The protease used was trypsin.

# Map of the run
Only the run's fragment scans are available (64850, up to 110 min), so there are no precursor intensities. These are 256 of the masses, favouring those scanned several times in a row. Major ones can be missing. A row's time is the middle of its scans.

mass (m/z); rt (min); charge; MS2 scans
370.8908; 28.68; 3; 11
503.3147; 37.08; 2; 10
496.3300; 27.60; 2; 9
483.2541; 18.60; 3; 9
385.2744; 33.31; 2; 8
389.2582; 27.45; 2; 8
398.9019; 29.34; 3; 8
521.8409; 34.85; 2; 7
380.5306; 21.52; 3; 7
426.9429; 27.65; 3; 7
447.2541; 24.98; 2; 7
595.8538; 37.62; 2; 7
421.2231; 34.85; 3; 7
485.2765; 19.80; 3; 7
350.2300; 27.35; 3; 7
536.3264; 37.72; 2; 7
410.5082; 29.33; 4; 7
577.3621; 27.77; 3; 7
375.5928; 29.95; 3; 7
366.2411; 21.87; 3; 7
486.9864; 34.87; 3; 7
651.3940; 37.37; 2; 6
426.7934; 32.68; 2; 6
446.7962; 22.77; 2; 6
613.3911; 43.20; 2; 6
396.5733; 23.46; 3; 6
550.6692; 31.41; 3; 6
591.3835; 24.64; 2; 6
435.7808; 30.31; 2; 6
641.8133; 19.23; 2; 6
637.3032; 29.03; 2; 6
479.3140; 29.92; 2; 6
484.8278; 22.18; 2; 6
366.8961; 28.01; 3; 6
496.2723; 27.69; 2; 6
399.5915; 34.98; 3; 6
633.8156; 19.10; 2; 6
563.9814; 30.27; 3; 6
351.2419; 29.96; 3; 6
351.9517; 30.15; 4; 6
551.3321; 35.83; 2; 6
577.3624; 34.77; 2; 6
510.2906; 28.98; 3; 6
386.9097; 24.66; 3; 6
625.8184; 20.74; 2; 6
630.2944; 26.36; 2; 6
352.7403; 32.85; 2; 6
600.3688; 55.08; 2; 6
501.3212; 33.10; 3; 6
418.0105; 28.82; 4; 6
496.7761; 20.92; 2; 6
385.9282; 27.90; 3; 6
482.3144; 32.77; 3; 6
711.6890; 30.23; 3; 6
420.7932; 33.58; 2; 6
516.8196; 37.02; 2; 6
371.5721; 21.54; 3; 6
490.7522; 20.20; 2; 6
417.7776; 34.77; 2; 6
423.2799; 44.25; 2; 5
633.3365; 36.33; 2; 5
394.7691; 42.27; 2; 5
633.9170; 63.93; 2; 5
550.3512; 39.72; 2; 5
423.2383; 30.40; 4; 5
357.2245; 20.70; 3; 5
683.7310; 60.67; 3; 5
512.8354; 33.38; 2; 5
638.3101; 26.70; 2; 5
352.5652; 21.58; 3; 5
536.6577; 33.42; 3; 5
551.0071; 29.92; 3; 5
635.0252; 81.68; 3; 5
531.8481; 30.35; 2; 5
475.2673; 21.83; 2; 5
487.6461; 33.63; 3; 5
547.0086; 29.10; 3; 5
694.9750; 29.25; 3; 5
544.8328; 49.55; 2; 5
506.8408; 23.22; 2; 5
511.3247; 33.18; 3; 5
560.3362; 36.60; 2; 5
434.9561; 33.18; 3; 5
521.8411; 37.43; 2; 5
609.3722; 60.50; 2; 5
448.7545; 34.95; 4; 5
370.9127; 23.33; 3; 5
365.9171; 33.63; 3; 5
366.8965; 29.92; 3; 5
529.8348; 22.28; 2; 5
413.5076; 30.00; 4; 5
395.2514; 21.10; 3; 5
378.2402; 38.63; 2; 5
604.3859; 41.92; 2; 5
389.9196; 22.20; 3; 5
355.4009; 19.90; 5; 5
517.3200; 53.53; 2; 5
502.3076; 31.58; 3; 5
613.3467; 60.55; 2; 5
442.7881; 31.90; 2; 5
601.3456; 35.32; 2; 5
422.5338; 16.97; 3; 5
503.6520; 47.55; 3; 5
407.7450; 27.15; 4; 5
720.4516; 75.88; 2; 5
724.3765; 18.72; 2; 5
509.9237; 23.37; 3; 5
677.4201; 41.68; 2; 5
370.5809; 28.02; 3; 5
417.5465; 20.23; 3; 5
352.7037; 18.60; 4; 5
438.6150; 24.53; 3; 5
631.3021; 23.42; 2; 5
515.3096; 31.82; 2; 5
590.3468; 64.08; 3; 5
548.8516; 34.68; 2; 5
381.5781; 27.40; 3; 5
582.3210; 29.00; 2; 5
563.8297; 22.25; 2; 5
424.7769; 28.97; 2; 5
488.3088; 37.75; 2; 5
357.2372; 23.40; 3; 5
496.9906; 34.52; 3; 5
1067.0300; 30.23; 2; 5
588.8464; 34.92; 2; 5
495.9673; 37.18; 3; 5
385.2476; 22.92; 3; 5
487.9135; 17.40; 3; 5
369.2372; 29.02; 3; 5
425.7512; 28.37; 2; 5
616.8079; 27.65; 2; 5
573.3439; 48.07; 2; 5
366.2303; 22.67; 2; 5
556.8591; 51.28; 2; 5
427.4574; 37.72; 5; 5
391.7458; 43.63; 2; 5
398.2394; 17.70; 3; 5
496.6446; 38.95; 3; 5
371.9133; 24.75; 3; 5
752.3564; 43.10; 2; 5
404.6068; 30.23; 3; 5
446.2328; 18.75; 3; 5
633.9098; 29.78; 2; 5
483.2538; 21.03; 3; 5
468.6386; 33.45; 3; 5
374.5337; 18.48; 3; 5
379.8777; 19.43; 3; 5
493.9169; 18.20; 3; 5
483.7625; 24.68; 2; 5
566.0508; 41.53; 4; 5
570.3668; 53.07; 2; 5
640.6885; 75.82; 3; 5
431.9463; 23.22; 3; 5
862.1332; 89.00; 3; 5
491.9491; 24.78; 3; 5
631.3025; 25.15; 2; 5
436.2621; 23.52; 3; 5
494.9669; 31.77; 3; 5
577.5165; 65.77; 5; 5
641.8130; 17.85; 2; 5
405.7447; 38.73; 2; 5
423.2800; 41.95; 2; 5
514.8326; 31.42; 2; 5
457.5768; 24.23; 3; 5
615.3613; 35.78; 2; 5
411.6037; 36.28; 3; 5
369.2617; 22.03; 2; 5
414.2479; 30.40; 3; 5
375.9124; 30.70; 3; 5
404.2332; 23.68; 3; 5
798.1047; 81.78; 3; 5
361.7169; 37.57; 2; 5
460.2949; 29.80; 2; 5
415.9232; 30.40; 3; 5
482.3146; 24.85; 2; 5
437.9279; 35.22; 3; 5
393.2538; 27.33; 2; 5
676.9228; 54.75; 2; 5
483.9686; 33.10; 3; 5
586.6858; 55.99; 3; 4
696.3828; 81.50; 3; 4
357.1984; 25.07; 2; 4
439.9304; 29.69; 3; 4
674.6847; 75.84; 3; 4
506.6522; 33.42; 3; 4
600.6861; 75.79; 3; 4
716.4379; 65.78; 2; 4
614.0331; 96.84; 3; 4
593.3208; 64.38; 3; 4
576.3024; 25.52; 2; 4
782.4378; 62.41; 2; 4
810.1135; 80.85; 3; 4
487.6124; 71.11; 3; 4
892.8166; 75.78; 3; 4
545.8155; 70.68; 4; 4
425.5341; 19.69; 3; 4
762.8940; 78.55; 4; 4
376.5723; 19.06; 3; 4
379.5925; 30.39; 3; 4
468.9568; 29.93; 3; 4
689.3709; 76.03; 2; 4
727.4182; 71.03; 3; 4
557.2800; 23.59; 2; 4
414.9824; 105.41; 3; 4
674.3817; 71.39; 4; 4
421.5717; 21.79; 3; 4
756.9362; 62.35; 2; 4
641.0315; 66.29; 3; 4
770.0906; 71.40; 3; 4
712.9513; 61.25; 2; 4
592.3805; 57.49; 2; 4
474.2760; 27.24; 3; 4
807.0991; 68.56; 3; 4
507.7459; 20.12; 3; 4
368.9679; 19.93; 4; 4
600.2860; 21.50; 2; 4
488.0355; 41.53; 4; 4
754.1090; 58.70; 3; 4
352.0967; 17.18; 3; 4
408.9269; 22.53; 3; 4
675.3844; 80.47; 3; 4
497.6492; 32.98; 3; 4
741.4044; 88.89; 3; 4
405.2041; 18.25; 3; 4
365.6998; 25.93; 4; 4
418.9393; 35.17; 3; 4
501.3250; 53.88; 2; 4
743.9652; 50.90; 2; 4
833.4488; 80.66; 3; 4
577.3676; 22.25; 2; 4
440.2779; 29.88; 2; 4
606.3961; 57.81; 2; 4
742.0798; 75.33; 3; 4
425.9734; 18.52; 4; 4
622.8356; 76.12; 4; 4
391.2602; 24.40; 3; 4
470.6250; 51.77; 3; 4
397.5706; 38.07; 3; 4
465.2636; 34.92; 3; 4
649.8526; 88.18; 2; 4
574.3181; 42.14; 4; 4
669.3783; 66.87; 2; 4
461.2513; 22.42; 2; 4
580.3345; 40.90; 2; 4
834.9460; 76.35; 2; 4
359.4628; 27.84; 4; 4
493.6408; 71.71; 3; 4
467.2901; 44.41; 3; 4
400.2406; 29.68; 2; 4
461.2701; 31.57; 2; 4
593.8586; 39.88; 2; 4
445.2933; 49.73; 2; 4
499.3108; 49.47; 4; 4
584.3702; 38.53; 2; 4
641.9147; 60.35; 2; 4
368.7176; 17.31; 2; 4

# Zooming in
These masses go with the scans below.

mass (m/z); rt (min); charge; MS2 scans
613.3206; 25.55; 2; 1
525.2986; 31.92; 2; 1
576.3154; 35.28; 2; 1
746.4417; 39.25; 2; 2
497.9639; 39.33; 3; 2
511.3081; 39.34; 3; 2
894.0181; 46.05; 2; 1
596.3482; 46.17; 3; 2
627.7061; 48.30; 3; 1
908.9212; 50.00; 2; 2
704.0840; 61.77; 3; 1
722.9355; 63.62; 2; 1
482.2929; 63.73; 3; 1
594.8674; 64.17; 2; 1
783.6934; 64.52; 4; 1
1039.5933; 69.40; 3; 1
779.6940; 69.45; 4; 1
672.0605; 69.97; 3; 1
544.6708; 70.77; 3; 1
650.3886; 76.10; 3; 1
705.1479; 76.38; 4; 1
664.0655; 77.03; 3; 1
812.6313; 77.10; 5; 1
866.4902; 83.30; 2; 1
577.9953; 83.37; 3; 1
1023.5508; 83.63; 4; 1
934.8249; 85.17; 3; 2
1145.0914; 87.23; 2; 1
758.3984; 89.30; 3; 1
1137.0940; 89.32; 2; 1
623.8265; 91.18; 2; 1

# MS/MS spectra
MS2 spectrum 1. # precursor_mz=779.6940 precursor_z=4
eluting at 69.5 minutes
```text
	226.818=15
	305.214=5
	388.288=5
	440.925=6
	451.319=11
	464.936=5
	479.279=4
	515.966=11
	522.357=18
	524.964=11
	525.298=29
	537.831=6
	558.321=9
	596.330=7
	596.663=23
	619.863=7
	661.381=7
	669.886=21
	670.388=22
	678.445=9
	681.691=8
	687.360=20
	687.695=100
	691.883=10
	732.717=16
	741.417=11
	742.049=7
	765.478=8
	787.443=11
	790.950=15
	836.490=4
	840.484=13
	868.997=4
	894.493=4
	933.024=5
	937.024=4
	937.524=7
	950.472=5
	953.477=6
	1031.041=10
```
Peptide call: [+304.2071]-QMDGK[+304.2071]VDVVVGGAGTGGTLSGVAK[+304.2071]
Certainty: probable, 90%
Other possibilities: none in contention
Identified fragments: 305.214 -> whole tag, 451.319 -> y1, 522.357 -> y2, 678.445 -> y4, 691.883 -> b7 2+, 741.417 -> b8 2+, 765.478 -> y5, 790.950 -> b9 2+, 840.484 -> b10 2+, 868.997 -> b11 2+, 933.024 -> b13 2+

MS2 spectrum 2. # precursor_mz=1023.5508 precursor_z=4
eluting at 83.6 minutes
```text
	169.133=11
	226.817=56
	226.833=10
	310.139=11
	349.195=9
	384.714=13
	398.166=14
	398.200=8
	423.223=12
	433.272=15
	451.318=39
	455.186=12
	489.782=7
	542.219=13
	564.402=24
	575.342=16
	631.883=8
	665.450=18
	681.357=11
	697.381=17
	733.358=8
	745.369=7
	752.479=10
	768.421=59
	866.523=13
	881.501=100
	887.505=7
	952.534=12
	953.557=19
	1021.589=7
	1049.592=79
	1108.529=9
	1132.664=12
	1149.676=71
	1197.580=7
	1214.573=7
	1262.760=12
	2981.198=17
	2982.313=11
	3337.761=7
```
Peptide call: [+304.2071]-QTYALPAPPDLSGGAGTSSVSGPQGDILPVSNSTLK[+304.2071]
Certainty: probable, 90%
Other possibilities: none in contention
Identified fragments: 310.139 -> int PPD, 398.166 -> int PQGD, 398.200 -> int PVSN, 423.223 -> int PPDL, 433.272 -> b1, 451.318 -> y1, 564.402 -> y2, 575.342 -> y8 2+, 631.883 -> y9 2+, 665.450 -> y3, 697.381 -> b3, 752.479 -> y4, 768.421 -> b4, 866.523 -> y5, 881.501 -> b5, 953.557 -> y6, 1049.592 -> b7, 1149.676 -> y8, 1262.760 -> y9

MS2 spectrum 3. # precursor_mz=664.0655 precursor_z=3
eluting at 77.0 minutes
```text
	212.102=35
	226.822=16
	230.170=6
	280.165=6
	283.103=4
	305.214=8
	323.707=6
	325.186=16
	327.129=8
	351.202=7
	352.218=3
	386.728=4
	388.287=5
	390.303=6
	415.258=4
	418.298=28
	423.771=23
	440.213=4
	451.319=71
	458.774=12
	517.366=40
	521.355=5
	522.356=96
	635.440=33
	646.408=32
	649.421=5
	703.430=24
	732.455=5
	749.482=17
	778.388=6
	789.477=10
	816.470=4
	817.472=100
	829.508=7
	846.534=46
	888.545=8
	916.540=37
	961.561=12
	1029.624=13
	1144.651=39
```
Peptide call: [+304.2071]-LVEGNVLDPNLAK[+304.2071]
Certainty: confident, 99%
Other possibilities: none in contention
Identified fragments: 212.102 -> int PN, 305.214 -> whole tag, 325.186 -> int PNL, 327.129 -> int DPN, 390.303 -> a1, 415.258 -> y5-NH3 2+, 418.298 -> b1, 423.771 -> y5 2+, 440.213 -> int LDPN, 451.319 -> y1, 517.366 -> b2, 522.356 -> y2, 635.440 -> y3, 646.408 -> b3, 703.430 -> b4, 732.455 -> y4-NH3, 749.482 -> y4, 789.477 -> a5, 817.472 -> b5, 829.508 -> y5-NH3, 846.534 -> y5, 888.545 -> a6, 916.540 -> b6, 961.561 -> y6, 1029.624 -> b7, 1144.651 -> b8

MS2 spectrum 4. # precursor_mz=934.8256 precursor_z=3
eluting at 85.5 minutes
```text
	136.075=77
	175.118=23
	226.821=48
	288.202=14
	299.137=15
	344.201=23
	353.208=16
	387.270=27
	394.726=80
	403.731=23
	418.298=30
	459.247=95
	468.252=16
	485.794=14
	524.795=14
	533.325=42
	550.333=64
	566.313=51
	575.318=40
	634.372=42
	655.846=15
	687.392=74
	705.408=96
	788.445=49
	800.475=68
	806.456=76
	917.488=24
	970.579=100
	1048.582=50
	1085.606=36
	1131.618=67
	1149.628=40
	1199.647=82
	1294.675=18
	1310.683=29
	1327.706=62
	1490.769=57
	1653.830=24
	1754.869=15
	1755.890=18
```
Peptide call: [+304.2071]-IDTATELTYYQNDGILHYVIR
Certainty: confident, 99%
Other possibilities: none in contention
Identified fragments: 136.075 -> immonium Y, 175.118 -> y1, 288.202 -> y2, 344.201 -> y5 2+, 387.270 -> y3, 418.298 -> b1, 485.794 -> y8 2+, 533.325 -> b2, 550.333 -> y4, 634.372 -> b3, 655.846 -> y11-NH3 2+, 687.392 -> y5, 705.408 -> b4, 788.445 -> b5-H2O, 800.475 -> y6, 806.456 -> b5, 917.488 -> b6-H2O, 970.579 -> y8, 1048.582 -> b7, 1085.606 -> y9, 1131.618 -> b8-H2O, 1149.628 -> b8, 1199.647 -> y10, 1294.675 -> b9-H2O, 1310.683 -> y11-NH3, 1327.706 -> y11, 1490.769 -> y12, 1653.830 -> y13, 1754.869 -> y14

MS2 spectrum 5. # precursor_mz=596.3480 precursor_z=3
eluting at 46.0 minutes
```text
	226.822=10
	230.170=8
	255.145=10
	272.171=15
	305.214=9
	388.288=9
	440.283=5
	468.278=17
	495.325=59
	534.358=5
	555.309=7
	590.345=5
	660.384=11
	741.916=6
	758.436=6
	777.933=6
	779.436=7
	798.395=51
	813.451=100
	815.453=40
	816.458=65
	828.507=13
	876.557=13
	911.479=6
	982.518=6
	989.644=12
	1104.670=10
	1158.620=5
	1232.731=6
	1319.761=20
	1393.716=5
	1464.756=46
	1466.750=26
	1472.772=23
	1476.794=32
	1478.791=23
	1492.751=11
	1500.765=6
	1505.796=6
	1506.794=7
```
Peptide call: [+304.2071]-YSQDLATK[+304.2071]PR
Certainty: confident, 99%
Other possibilities: none in contention
Identified fragments: 255.145 -> y2-NH3, 272.171 -> y2, 305.214 -> whole tag, 440.283 -> a1, 468.278 -> b1, 495.325 -> y6 2+, 555.309 -> b2, 590.345 -> prec-H2O 3+, 660.384 -> y9 2+, 758.436 -> b8 2+, 798.395 -> b4, 876.557 -> y5, 911.479 -> b5, 982.518 -> b6, 989.644 -> y6, 1104.670 -> y7, 1232.731 -> y8, 1319.761 -> y9

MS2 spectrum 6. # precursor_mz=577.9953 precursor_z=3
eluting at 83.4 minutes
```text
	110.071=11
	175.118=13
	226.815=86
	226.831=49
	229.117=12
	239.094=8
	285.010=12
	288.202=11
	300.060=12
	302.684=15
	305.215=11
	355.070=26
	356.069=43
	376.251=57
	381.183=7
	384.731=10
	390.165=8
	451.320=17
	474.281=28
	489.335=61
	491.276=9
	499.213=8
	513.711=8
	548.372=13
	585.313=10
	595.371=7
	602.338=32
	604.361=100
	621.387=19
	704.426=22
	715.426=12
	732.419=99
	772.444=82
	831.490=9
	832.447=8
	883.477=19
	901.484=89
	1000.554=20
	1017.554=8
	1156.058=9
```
Peptide call: [+304.2071]-ALDQVEGLQWIR
Certainty: confident, 99%
Other possibilities: none in contention
Identified fragments: 175.118 -> y1, 229.117 -> int LD, 288.202 -> y2, 305.215 -> whole tag, 376.251 -> b1, 474.281 -> y3, 489.335 -> b2, 585.313 -> y4-NH3, 602.338 -> y4, 604.361 -> b3, 704.426 -> a4, 715.426 -> y5, 732.419 -> b4, 772.444 -> y6, 831.490 -> b5, 883.477 -> y7-H2O, 901.484 -> y7, 1000.554 -> y8, 1017.554 -> b7

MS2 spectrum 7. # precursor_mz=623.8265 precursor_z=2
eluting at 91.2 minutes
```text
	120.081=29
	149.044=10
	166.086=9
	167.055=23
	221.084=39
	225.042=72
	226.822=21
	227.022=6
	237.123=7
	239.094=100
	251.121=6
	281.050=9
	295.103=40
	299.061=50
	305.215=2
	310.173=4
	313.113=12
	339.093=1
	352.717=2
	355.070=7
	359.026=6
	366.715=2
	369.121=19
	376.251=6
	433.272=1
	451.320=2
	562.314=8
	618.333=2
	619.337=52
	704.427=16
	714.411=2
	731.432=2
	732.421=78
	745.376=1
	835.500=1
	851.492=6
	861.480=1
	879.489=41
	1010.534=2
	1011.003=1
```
Peptide call: [+304.2071]-AGEGIFMAF
Certainty: confident, 99%
Other possibilities: none in contention
Identified fragments: 120.081 -> immonium F, 166.086 -> y1, 237.123 -> y2, 305.215 -> whole tag, 376.251 -> b1, 433.272 -> b2, 562.314 -> b3, 619.337 -> b4, 704.427 -> a5, 714.411 -> b5-H2O, 732.421 -> b5, 851.492 -> a6, 861.480 -> b6-H2O, 879.489 -> b6, 1010.534 -> b7

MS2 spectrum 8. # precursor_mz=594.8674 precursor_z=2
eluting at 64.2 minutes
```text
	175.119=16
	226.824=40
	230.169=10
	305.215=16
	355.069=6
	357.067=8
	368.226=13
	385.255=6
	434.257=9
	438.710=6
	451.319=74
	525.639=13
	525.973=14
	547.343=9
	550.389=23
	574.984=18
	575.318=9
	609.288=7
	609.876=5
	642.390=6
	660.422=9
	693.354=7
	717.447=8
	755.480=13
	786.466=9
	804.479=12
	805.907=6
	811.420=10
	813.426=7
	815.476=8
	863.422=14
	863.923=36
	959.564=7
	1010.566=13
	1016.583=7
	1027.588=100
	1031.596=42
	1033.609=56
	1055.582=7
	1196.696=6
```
Peptide call: [+304.2071]-ELLGSPLR
Certainty: confident, 99%
Other possibilities: none in contention
Identified fragments: 175.119 -> y1, 305.215 -> whole tag, 368.226 -> y3-NH3, 385.255 -> y3, 434.257 -> b1, 547.343 -> b2, 642.390 -> y6, 660.422 -> b3, 717.447 -> b4, 755.480 -> y7, 786.466 -> b5-H2O, 804.479 -> b5

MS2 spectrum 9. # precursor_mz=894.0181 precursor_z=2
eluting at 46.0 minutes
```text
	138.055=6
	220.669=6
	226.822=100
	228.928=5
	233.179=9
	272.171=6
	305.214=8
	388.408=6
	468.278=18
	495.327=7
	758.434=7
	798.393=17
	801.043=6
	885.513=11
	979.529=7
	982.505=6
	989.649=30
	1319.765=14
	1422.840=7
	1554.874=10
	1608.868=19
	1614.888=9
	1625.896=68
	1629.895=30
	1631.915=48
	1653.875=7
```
The same neutral mass as scan 5, in a different charge state and at about the same time. The peaks in common include scan 5's b1, b4, b6, b8 2+, y2, y6, y6 2+ and y9.
Peptide call: [+304.2071]-YSQDLATK[+304.2071]PR
Certainty: probable, 90%
Other possibilities: none in contention
Identified fragments: 272.171 -> y2, 305.214 -> whole tag, 468.278 -> b1, 495.327 -> y6 2+, 758.434 -> b8 2+, 798.393 -> b4, 885.513 -> prec-NH3 2+, 982.505 -> b6, 989.649 -> y6, 1319.765 -> y9

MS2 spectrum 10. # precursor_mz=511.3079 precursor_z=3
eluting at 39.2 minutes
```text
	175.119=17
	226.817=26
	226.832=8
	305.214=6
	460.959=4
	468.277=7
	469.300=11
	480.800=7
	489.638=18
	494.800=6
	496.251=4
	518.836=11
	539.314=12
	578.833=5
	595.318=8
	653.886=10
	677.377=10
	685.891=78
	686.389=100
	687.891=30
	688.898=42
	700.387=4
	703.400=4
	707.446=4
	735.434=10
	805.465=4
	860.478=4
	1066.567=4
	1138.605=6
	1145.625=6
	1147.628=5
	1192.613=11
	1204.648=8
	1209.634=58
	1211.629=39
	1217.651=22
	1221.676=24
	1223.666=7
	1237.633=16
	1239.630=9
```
Peptide call: [+304.2071]-AK[+304.2071]EVYSAR
Certainty: probable, 85%
Other possibilities: [+304.2071]-AK[+304.2071]ETTFAR, unlikely, 5%
Different peptides fit this precursor.
Identified fragments (best match): 175.119 -> y1, 305.214 -> whole tag, 469.300 -> b3 2+, 496.251 -> y4, 518.836 -> b4 2+, 578.833 -> y7 2+, 595.318 -> y5

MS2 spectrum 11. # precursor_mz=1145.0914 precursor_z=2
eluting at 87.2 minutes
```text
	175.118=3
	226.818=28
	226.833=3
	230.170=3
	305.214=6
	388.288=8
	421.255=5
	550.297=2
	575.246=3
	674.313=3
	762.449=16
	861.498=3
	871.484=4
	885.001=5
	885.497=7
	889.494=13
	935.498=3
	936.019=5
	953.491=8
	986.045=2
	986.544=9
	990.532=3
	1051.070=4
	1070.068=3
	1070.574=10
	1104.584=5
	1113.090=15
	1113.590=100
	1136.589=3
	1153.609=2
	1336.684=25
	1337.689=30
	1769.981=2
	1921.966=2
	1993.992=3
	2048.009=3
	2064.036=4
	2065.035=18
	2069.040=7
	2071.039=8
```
Peptide call: [+42.0106]-M[+15.9949]ETTK[+304.2071]PSFQDVLEFVR
Certainty: probable, 90%
Other possibilities: none in contention
Identified fragments: 175.118 -> y1, 305.214 -> whole tag, 421.255 -> y3, 550.297 -> y4, 762.449 -> y6, 885.001 -> y12 2+, 885.497 -> y12 2+ isotope, 889.494 -> b5-CH4SO, 953.491 -> b5, 986.045 -> y14 2+, 986.544 -> b6-CH4SO, 1113.090 -> prec-CH4SO 2+, 1336.684 -> y11, 1337.689 -> y11 isotope

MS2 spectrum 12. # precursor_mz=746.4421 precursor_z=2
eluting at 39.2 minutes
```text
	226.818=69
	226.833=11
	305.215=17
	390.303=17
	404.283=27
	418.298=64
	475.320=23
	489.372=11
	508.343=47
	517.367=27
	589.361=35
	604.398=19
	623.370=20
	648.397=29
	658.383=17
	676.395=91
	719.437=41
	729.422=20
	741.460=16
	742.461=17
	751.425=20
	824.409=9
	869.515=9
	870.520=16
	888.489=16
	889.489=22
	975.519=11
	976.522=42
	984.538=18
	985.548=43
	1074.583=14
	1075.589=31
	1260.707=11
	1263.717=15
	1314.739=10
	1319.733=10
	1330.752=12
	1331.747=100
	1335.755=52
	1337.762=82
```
Peptide call: [+304.2071]-LVSHQDGK[+304.2071]
Certainty: confident, 99%
Other possibilities: none in contention
Identified fragments: 305.215 -> whole tag, 390.303 -> a1, 418.298 -> b1, 489.372 -> a2, 508.343 -> y2, 517.367 -> b2, 604.398 -> b3, 623.370 -> y3, 741.460 -> b4, 751.425 -> y4, 869.515 -> b5, 888.489 -> y5, 975.519 -> y6, 984.538 -> b6, 1074.583 -> y7

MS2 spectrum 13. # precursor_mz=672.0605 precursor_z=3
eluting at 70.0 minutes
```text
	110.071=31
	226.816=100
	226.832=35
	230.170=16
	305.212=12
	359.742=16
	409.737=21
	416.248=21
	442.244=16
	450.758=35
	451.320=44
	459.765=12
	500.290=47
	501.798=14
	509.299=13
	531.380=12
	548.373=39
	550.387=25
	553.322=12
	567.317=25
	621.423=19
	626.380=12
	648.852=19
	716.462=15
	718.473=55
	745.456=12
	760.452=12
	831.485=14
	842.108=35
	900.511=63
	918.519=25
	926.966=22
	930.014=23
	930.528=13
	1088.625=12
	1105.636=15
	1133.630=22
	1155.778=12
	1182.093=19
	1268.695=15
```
Peptide call: [+304.2071]-Q[+0.9840]RIDLAMYPAVK[+304.2071]
Certainty: probable, 95%
Other possibilities: none in contention
Identified fragments: 305.212 -> whole tag, 359.742 -> y4 2+, 409.737 -> b4 2+, 451.320 -> y1, 501.798 -> b6 2+, 550.387 -> y2, 567.317 -> b7 2+, 621.423 -> y3, 648.852 -> b8 2+, 718.473 -> y4, 1105.636 -> a7, 1133.630 -> b7

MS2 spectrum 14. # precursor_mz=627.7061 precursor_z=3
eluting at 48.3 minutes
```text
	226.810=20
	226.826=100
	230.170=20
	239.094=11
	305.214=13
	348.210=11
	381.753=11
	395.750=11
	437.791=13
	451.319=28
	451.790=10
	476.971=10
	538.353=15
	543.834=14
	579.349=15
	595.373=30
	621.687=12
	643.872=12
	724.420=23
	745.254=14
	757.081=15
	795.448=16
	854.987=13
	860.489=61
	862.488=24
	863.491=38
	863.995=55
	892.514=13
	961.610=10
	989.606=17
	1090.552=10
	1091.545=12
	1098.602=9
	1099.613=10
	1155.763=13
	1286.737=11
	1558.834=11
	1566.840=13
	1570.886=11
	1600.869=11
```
Peptide call: [+304.2071]-RLNTLSPAEGSK[+304.2071]
Certainty: confident, 99%
Other possibilities: none in contention
Identified fragments: 305.214 -> whole tag, 451.319 -> y1, 451.790 -> b5 2+, 538.353 -> y2, 543.834 -> b7 2+, 579.349 -> b8 2+, 595.373 -> y3, 643.872 -> b9 2+, 724.420 -> y4, 795.448 -> y5, 892.514 -> y6, 961.610 -> a6, 989.606 -> b6, 1286.737 -> b9

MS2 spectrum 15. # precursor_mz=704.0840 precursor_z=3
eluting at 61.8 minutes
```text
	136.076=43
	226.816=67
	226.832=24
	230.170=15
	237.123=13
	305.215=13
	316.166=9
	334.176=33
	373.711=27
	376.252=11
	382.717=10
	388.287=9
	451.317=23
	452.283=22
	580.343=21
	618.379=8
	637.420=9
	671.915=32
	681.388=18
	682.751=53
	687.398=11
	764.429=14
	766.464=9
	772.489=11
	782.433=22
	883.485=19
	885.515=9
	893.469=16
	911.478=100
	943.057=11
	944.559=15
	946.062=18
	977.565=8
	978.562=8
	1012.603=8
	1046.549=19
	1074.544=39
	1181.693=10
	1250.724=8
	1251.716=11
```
Peptide call: [+304.2071]-M[+15.9949]DK[+304.2071]VFVESVK[+304.2071]
Certainty: probable, 90%
Other possibilities: none in contention
Identified fragments: 305.215 -> whole tag, 451.317 -> y1, 637.420 -> y3, 682.751 -> prec-CH4SO 3+, 766.464 -> y4, 772.489 -> y8 2+, 1012.603 -> y6

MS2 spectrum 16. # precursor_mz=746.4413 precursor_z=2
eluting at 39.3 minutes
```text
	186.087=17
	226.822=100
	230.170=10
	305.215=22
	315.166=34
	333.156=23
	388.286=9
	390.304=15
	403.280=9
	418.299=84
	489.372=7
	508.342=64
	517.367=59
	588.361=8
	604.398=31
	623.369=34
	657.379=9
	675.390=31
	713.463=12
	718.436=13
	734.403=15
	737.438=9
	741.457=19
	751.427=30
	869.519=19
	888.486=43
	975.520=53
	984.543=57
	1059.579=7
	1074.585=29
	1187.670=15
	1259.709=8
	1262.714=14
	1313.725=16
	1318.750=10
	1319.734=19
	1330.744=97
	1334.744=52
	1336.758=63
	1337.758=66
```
Same precursor as scan 12 and at about the same time. Recurring here: scan 12's b5, b6, y2, y3, y4, y5, y6 and y7.
Peptide call: [+304.2071]-LVSHQDGK[+304.2071]
Certainty: confident, 99%
Other possibilities: none in contention
Identified fragments: 305.215 -> whole tag, 390.304 -> a1, 418.299 -> b1, 489.372 -> a2, 508.342 -> y2, 517.367 -> b2, 604.398 -> b3, 623.369 -> y3, 713.463 -> a4, 734.403 -> y4-NH3, 737.438 -> prec-H2O 2+, 741.457 -> b4, 751.427 -> y4, 869.519 -> b5, 888.486 -> y5, 975.520 -> y6, 984.543 -> b6, 1074.585 -> y7

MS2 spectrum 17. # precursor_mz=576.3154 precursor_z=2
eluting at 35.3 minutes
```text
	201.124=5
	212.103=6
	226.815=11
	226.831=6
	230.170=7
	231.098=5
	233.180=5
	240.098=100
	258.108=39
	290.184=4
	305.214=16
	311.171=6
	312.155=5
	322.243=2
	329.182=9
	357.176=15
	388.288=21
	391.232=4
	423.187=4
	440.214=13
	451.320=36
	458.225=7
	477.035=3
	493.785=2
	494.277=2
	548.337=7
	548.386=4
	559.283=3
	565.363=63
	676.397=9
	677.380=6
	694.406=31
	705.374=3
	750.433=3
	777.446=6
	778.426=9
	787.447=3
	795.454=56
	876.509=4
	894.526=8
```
Peptide call: [+42.0106]-SQVTENK[+304.2071]
Certainty: confident, 99%
Other possibilities: none in contention
Identified fragments: 201.124 -> int VT, 231.098 -> int TE, 240.098 -> b2-H2O, 258.108 -> b2, 305.214 -> whole tag, 329.182 -> a3, 357.176 -> b3, 440.214 -> b4-H2O, 451.320 -> y1, 458.225 -> b4, 548.337 -> y2-NH3, 565.363 -> y2, 676.397 -> y3-H2O, 677.380 -> y3-NH3, 694.406 -> y3, 777.446 -> y4-H2O, 778.426 -> y4-NH3, 795.454 -> y4, 876.509 -> y5-H2O, 894.526 -> y5

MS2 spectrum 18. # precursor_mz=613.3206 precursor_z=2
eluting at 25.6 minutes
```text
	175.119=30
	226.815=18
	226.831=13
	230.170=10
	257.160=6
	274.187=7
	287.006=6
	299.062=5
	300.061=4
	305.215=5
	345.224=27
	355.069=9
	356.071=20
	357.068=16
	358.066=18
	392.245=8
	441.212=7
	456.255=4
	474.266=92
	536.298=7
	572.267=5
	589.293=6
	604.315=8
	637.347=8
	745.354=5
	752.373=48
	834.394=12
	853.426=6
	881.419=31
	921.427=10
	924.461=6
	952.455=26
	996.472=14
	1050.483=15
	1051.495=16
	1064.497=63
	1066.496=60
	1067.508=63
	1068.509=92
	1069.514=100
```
Peptide call: [+304.2071]-SGSTDQ[+0.9840]AVR
Certainty: confident, 99%
Other possibilities: none in contention
Identified fragments: 175.119 -> y1, 257.160 -> y2-NH3, 274.187 -> y2, 305.215 -> whole tag, 345.224 -> y3, 392.245 -> b1, 456.255 -> y4-H2O, 474.266 -> y4, 536.298 -> b3, 572.267 -> y5-NH3, 589.293 -> y5, 604.315 -> prec-H2O 2+, 637.347 -> b4, 752.373 -> b5, 834.394 -> y8, 853.426 -> a6, 881.419 -> b6, 924.461 -> a7, 952.455 -> b7

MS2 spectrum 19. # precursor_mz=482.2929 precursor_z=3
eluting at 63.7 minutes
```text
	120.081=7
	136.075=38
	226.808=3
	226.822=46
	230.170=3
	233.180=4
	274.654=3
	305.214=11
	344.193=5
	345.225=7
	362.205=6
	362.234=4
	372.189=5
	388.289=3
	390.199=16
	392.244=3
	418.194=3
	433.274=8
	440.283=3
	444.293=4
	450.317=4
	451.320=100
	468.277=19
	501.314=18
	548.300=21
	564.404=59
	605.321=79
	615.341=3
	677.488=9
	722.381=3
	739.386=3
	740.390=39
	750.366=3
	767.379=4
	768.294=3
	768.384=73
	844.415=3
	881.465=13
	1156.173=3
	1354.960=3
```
Peptide call: [+304.2071]-GADGYLLK[+304.2071]
Certainty: confident, 99%
Other possibilities: none in contention
Identified fragments: 136.075 -> immonium Y, 305.214 -> whole tag, 362.234 -> b1, 433.274 -> b2, 451.320 -> y1, 548.300 -> b3, 564.404 -> y2, 605.321 -> b4, 677.488 -> y3, 740.390 -> a5, 768.384 -> b5, 881.465 -> b6

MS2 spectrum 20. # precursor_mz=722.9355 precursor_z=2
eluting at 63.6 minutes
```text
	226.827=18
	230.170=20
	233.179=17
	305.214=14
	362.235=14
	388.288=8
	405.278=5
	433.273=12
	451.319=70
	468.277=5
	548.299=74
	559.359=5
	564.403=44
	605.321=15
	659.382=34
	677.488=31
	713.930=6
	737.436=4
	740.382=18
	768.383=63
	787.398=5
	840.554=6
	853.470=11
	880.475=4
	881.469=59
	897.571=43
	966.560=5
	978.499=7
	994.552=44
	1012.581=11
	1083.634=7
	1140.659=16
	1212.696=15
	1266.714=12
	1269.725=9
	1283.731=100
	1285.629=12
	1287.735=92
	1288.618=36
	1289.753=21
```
The same neutral mass as scan 19, in a different charge state and at about the same time. Recurring here: scan 19's b2, b3, b4, b5, b6, y1, y2 and y3.
Peptide call: [+304.2071]-GADGYLLK[+304.2071]
Certainty: confident, 99%
Other possibilities: none in contention
Identified fragments: 305.214 -> whole tag, 362.235 -> b1, 405.278 -> a2, 433.273 -> b2, 451.319 -> y1, 548.299 -> b3, 564.403 -> y2, 605.321 -> b4, 677.488 -> y3, 713.930 -> prec-H2O 2+, 768.383 -> b5, 840.554 -> y4, 853.470 -> a6, 881.469 -> b6, 897.571 -> y5, 966.560 -> a7, 994.552 -> b7, 1083.634 -> y7

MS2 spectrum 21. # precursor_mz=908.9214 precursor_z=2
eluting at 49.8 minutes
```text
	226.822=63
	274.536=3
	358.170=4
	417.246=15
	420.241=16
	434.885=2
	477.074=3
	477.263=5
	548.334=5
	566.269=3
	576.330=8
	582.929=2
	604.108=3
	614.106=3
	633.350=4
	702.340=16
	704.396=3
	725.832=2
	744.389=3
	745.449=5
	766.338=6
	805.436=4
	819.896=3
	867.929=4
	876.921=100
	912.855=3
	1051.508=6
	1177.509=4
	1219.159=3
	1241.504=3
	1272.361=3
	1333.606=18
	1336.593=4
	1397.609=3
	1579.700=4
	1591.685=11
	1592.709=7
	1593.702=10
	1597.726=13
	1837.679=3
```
Peptide call: [+304.2071]-DGVGATMDSM[+15.9949]DLER
Certainty: confident, 99%
Other possibilities: none in contention
Identified fragments: 417.246 -> y3, 420.241 -> b1, 477.263 -> b2, 548.334 -> a3, 576.330 -> b3, 633.350 -> b4, 702.340 -> y6-CH4SO, 704.396 -> b5, 766.338 -> y6, 805.436 -> b6, 876.921 -> prec-CH4SO 2+, 1051.508 -> b8, 1177.509 -> y11-CH4SO, 1241.504 -> y11, 1333.606 -> y13-CH4SO, 1336.593 -> b11-CH4SO, 1397.609 -> y13

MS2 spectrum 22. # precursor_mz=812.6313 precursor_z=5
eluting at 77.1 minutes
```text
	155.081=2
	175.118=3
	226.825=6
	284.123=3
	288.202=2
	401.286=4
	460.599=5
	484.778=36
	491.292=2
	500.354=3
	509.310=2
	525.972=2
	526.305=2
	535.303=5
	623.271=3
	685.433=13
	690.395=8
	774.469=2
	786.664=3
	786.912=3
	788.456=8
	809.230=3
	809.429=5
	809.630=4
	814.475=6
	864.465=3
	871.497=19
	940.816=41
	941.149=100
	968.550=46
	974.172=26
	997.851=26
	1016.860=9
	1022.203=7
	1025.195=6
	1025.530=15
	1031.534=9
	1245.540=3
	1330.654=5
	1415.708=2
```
Peptide call: [+304.2071]-WVLASRPHGAPVPENFRLEEDDVATPGEGQVLLR
Certainty: probable, 90%
Other possibilities: none in contention
Identified fragments: 155.081 -> int PG, 175.118 -> y1, 284.123 -> int PGE, 288.202 -> y2, 401.286 -> y3, 460.599 -> b10 3+, 484.778 -> y9 2+, 491.292 -> b1, 500.354 -> y4, 509.310 -> b6 2+, 525.972 -> b12 3+, 526.305 -> b12 3+ isotope, 535.303 -> y10 2+, 685.433 -> y6, 690.395 -> b10 2+, 788.456 -> b12 2+, 809.230 -> prec-NH3 5+, 809.429 -> prec-NH3 5+ isotope, 809.630 -> prec-NH3 5+ 2nd isotope, 814.475 -> y7, 871.497 -> y8, 940.816 -> b22 3+, 941.149 -> b22 3+ isotope, 968.550 -> y9

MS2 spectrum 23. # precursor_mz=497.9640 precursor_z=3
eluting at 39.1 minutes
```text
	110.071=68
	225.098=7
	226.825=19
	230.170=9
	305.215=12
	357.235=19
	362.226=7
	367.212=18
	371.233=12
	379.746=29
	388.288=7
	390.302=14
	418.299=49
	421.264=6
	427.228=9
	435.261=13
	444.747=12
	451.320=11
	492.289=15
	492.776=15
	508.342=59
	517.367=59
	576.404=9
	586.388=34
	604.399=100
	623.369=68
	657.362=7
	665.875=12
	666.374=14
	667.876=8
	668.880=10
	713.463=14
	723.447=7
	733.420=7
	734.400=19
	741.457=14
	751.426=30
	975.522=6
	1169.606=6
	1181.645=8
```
Same neutral mass as scan 12, in a different charge state and at about the same time. Recurring here: scan 12's b1, b2, b3, b4, y2, y3, y4 and y6.
Peptide call: [+304.2071]-LVSHQDGK[+304.2071]
Certainty: confident, 99%
Other possibilities: none in contention
Identified fragments: 110.071 -> immonium H, 225.098 -> int SH, 305.215 -> whole tag, 362.226 -> b4-H2O 2+, 367.212 -> y4-H2O 2+, 371.233 -> b4 2+, 390.302 -> a1, 418.299 -> b1, 435.261 -> b5 2+, 444.747 -> y5 2+, 451.320 -> y1, 492.289 -> prec-NH3 3+, 492.776 -> b6 2+, 508.342 -> y2, 517.367 -> b2, 576.404 -> a3, 586.388 -> b3-H2O, 604.399 -> b3, 623.369 -> y3, 713.463 -> a4, 723.447 -> b4-H2O, 733.420 -> y4-H2O, 734.400 -> y4-NH3, 741.457 -> b4, 751.426 -> y4, 975.522 -> y6

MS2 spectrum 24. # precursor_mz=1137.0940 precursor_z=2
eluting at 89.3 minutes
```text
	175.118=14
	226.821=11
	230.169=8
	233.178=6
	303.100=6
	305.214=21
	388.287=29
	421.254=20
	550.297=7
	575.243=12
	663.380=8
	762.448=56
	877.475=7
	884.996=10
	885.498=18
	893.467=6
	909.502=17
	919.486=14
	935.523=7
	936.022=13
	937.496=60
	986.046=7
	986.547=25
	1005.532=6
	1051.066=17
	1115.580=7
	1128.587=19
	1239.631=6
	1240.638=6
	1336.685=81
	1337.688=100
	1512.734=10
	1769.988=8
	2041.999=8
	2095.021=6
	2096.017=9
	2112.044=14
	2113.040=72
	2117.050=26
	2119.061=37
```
Relative to scan 11, this peptide measures about 15.99 Da lighter. The peaks in common include scan 11's y1, y3, y4, y6, y11, y12 2+ and y14 2+. Shifted by that mass: that scan's b5 to 937.496.
Peptide call: [+42.0106]-METTK[+304.2071]PSFQDVLEFVR
Certainty: confident, 99%
Other possibilities: none in contention
Identified fragments: 175.118 -> y1, 303.100 -> b2, 305.214 -> whole tag, 421.254 -> y3, 550.297 -> y4, 575.243 -> int PSFQD, 663.380 -> y5, 762.448 -> y6, 877.475 -> y7, 884.996 -> y12 2+, 885.498 -> y12 2+ isotope, 909.502 -> a5, 919.486 -> b5-H2O, 935.523 -> y13 2+, 936.022 -> y13 2+ isotope, 937.496 -> b5, 986.046 -> y14 2+, 1005.532 -> y8, 1128.587 -> prec-NH3 2+, 1239.631 -> y10, 1240.638 -> y10 isotope, 1336.685 -> y11, 1337.688 -> y11 isotope

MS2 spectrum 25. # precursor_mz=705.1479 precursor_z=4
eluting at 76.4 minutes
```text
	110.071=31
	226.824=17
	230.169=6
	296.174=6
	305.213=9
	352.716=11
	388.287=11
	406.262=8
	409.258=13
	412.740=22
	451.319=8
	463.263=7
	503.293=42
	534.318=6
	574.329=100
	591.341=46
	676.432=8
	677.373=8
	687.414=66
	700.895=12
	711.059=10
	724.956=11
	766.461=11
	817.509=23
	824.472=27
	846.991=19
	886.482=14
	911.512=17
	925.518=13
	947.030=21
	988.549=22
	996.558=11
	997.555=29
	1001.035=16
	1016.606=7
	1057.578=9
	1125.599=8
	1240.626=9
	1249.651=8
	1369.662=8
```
Peptide call: [+304.2071]-TQGLLAQK[+304.2071]EDEATHLAGALSR
Certainty: confident, 99%
Other possibilities: none in contention
Identified fragments: 110.071 -> immonium H, 305.213 -> whole tag, 406.262 -> b1, 412.740 -> y8 2+, 463.263 -> y9 2+, 503.293 -> y5, 534.318 -> b2, 574.329 -> y6, 591.341 -> b3, 677.373 -> int K[+304.2071]ED, 687.414 -> y7, 700.895 -> prec-NH3 4+, 711.059 -> b14 3+, 724.956 -> b8 2+, 817.509 -> b5, 824.472 -> y8, 846.991 -> b10 2+, 911.512 -> b11 2+, 925.518 -> y9, 947.030 -> b12 2+, 988.549 -> b13-H2O 2+, 996.558 -> y10, 997.555 -> b13 2+, 1001.035 -> y16 2+, 1016.606 -> b7, 1057.578 -> y17 2+, 1125.599 -> y11, 1240.626 -> y12, 1369.662 -> y13

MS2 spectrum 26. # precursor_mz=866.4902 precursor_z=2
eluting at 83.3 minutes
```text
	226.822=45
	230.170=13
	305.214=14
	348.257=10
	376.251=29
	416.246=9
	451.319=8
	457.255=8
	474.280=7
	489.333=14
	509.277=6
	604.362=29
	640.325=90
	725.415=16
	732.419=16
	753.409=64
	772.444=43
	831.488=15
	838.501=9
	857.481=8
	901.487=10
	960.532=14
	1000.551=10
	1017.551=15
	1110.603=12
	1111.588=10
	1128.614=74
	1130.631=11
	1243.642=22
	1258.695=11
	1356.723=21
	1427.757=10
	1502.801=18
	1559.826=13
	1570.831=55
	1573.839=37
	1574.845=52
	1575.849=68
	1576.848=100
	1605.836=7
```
The same neutral mass as scan 6, in a different charge state and at about the same time. The peaks in common include scan 6's b3, b4, b5, b7, y3, y6, y7 and y8.
Peptide call: [+304.2071]-ALDQVEGLQWIR
Certainty: confident, 99%
Other possibilities: none in contention
Identified fragments: 305.214 -> whole tag, 348.257 -> a1, 376.251 -> b1, 457.255 -> y3-NH3, 474.280 -> y3, 489.333 -> b2, 604.362 -> b3, 732.419 -> b4, 772.444 -> y6, 831.488 -> b5, 857.481 -> prec-H2O 2+, 901.487 -> y7, 960.532 -> b6, 1000.551 -> y8, 1017.551 -> b7, 1110.603 -> y9-H2O, 1111.588 -> y9-NH3, 1128.614 -> y9, 1130.631 -> b8, 1243.642 -> y10, 1258.695 -> b9, 1356.723 -> y11, 1427.757 -> b10-NH3

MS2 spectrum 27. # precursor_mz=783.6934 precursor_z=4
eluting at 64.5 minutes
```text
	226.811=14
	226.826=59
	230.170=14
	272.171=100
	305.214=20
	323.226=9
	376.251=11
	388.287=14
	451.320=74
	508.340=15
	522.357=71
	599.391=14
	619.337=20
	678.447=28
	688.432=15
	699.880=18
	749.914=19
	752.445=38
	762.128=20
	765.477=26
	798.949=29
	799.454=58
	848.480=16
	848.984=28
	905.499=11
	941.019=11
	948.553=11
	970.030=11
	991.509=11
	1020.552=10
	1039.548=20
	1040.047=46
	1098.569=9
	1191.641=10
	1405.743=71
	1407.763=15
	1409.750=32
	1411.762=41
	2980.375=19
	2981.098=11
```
Relative to scan 1, this peptide measures about 16.00 Da heavier. Recurring here: scan 1's y1, y2, y4 and y5. Shifted by that mass, divided by the ion's charge: that scan's b7 2+ to 699.880, b9 2+ to 798.949, b10 2+ to 848.480, b13 2+ to 941.019.
Peptide call: [+304.2071]-QM[+15.9949]DGK[+304.2071]VDVVVGGAGTGGTLSGVAK[+304.2071]
Certainty: probable, 90%
Other possibilities: none in contention
Identified fragments: 305.214 -> whole tag, 451.320 -> y1, 522.357 -> y2, 678.447 -> y4, 699.880 -> b7 2+, 765.477 -> y5, 798.949 -> b9 2+, 848.480 -> b10 2+, 848.984 -> b10 2+ isotope, 905.499 -> b12 2+, 941.019 -> b13 2+, 1040.047 -> b16-NH3 2+

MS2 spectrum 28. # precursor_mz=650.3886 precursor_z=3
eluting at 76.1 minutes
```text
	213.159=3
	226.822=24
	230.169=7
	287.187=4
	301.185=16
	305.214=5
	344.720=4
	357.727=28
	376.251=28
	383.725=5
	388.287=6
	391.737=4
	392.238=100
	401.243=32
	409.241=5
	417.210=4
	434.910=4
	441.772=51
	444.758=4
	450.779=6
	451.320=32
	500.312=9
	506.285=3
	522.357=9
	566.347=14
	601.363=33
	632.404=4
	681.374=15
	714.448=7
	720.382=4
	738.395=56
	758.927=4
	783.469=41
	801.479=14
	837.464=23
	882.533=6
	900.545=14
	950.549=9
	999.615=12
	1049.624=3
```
Peptide call: [+304.2071]-APQLSVVIVGDDK[+304.2071]
Certainty: confident, 99%
Other possibilities: none in contention
Identified fragments: 213.159 -> int VI, 305.214 -> whole tag, 376.251 -> b1, 451.320 -> y1, 566.347 -> y2, 601.363 -> b3, 681.374 -> y3, 714.448 -> b4, 720.382 -> y4-H2O, 738.395 -> y4, 783.469 -> b5-H2O, 801.479 -> b5, 837.464 -> y5, 882.533 -> b6-H2O, 900.545 -> b6, 950.549 -> y6, 999.615 -> b7, 1049.624 -> y7

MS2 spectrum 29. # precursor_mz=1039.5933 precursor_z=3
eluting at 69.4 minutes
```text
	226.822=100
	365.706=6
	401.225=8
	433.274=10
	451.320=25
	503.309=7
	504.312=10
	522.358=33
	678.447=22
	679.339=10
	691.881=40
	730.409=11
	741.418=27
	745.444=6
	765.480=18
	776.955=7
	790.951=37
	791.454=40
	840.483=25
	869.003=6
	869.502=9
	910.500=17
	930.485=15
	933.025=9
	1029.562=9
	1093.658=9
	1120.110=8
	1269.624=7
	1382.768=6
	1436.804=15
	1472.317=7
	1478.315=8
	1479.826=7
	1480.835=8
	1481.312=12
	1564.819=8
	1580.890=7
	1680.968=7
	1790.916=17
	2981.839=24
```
Peptide call: [+304.2071]-QMDGK[+304.2071]VDVVVGGAGTGGTLSGVAK[+304.2071] with an M+1 precursor
Certainty: confident, 99%
Other possibilities: none in contention
Identified fragments: 433.274 -> b1, 451.320 -> y1, 522.358 -> y2, 678.447 -> y4, 679.339 -> b3, 691.881 -> b7 2+, 741.418 -> b8 2+, 765.480 -> y5, 790.951 -> b9 2+, 791.454 -> b9 2+ isotope, 840.483 -> b10 2+, 869.003 -> b11 2+, 869.502 -> b11 2+ isotope, 933.025 -> b13 2+, 1093.658 -> y9, 1382.768 -> b7, 1436.804 -> y14, 1580.890 -> b9

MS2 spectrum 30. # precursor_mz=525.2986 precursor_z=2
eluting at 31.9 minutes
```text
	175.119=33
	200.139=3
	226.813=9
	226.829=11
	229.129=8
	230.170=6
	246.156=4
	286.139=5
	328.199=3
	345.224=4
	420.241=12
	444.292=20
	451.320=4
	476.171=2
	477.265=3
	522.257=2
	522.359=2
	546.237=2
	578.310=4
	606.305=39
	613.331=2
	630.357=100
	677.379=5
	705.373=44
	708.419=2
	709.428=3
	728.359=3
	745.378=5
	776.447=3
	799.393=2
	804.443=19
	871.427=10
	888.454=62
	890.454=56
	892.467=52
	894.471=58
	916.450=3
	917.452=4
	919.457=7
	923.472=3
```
Peptide call: [+304.2071]-DGEVVAR
Certainty: confident, 99%
Other possibilities: none in contention
Identified fragments: 175.119 -> y1, 229.129 -> y2-NH3, 246.156 -> y2, 286.139 -> int GEV, 328.199 -> y3-NH3, 345.224 -> y3, 420.241 -> b1, 444.292 -> y4, 477.265 -> b2, 578.310 -> a3, 606.305 -> b3, 613.331 -> y6-NH3, 630.357 -> y6, 677.379 -> a4, 705.373 -> b4, 776.447 -> a5, 804.443 -> b5

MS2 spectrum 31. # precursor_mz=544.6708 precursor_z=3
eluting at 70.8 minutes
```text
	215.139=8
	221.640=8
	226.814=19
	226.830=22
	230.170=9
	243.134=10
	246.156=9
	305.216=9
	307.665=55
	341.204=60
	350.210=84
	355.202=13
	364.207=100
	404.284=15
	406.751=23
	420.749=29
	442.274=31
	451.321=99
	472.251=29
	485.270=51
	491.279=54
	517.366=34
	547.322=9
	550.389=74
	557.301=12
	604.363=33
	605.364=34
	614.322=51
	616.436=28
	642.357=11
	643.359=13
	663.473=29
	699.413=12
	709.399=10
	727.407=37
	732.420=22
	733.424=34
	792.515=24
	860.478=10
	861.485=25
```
Peptide call: [+304.2071]-HN[+0.9840]GIIELVK[+304.2071]
Certainty: confident, 99%
Other possibilities: none in contention
Identified fragments: 215.139 -> int IE-CO, 221.640 -> b1 2+, 243.134 -> int IE, 305.216 -> whole tag, 307.665 -> b3 2+, 355.202 -> b4-H2O 2+, 364.207 -> b4 2+, 420.749 -> b5 2+, 442.274 -> b1, 451.321 -> y1, 485.270 -> b6 2+, 550.389 -> y2, 557.301 -> b2, 614.322 -> b3, 663.473 -> y3, 699.413 -> a4, 709.399 -> b4-H2O, 727.407 -> b4, 792.515 -> y4

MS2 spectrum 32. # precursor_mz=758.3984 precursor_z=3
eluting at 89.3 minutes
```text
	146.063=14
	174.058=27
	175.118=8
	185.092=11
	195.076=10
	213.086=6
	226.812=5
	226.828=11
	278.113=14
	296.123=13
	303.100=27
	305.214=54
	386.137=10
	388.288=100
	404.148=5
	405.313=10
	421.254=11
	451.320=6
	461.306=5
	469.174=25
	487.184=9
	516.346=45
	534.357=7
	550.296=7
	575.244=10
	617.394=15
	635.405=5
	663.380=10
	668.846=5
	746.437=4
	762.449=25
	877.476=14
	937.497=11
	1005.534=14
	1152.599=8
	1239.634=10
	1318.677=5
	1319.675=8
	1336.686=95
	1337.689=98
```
Same neutral mass as scan 24, in a different charge state and at about the same time. Shared peaks include that scan's y3, y4, y5, y6, y7, y8, y10 and y11.
Peptide call: [+42.0106]-METTK[+304.2071]PSFQDVLEFVR
Certainty: confident, 99%
Other possibilities: none in contention
Identified fragments: 146.063 -> a1, 174.058 -> b1, 175.118 -> y1, 185.092 -> int PS, 303.100 -> b2, 305.214 -> whole tag, 386.137 -> b3-H2O, 404.148 -> b3, 421.254 -> y3, 487.184 -> b4-H2O, 516.346 -> int TK[+304.2071]-H2O, 534.357 -> int TK[+304.2071], 550.296 -> y4, 575.244 -> int PSFQD, 617.394 -> int K[+304.2071]PS, 635.405 -> int TTK[+304.2071], 663.380 -> y5, 668.846 -> y11 2+, 762.449 -> y6, 877.476 -> y7, 937.497 -> b5, 1005.534 -> y8, 1152.599 -> y9, 1239.634 -> y10, 1318.677 -> y11-H2O, 1319.675 -> y11-H2O isotope, 1336.686 -> y11, 1337.689 -> y11 isotope

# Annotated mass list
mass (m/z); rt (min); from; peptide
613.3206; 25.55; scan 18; [+304.2071]-SGSTDQ[+0.9840]AVR
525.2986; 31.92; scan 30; [+304.2071]-DGEVVAR
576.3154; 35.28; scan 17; [+42.0106]-SQVTENK[+304.2071]
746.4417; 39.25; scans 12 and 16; [+304.2071]-LVSHQDGK[+304.2071]
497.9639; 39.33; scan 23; [+304.2071]-LVSHQDGK[+304.2071]
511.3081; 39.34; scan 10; [+304.2071]-AK[+304.2071]EVYSAR
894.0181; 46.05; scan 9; [+304.2071]-YSQDLATK[+304.2071]PR
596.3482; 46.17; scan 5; [+304.2071]-YSQDLATK[+304.2071]PR
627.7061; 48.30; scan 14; [+304.2071]-RLNTLSPAEGSK[+304.2071]
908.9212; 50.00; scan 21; [+304.2071]-DGVGATMDSM[+15.9949]DLER
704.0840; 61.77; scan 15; [+304.2071]-M[+15.9949]DK[+304.2071]VFVESVK[+304.2071]
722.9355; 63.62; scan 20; [+304.2071]-GADGYLLK[+304.2071]
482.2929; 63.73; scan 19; [+304.2071]-GADGYLLK[+304.2071]
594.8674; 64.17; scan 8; [+304.2071]-ELLGSPLR
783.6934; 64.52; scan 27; [+304.2071]-QM[+15.9949]DGK[+304.2071]VDVVVGGAGTGGTLSGVAK[+304.2071]
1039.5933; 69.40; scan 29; [+304.2071]-QMDGK[+304.2071]VDVVVGGAGTGGTLSGVAK[+304.2071] with an M+1 precursor
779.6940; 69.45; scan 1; [+304.2071]-QMDGK[+304.2071]VDVVVGGAGTGGTLSGVAK[+304.2071]
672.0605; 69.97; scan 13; [+304.2071]-Q[+0.9840]RIDLAMYPAVK[+304.2071]
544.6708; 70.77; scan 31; [+304.2071]-HN[+0.9840]GIIELVK[+304.2071]
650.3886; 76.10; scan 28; [+304.2071]-APQLSVVIVGDDK[+304.2071]
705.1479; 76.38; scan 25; [+304.2071]-TQGLLAQK[+304.2071]EDEATHLAGALSR
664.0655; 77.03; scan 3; [+304.2071]-LVEGNVLDPNLAK[+304.2071]
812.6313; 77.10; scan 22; [+304.2071]-WVLASRPHGAPVPENFRLEEDDVATPGEGQVLLR
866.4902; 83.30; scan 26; [+304.2071]-ALDQVEGLQWIR
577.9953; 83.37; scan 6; [+304.2071]-ALDQVEGLQWIR
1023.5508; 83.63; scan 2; [+304.2071]-QTYALPAPPDLSGGAGTSSVSGPQGDILPVSNSTLK[+304.2071]
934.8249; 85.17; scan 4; [+304.2071]-IDTATELTYYQNDGILHYVIR
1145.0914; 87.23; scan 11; [+42.0106]-M[+15.9949]ETTK[+304.2071]PSFQDVLEFVR
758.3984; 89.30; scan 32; [+42.0106]-METTK[+304.2071]PSFQDVLEFVR
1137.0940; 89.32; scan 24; [+42.0106]-METTK[+304.2071]PSFQDVLEFVR
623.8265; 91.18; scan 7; [+304.2071]-AGEGIFMAF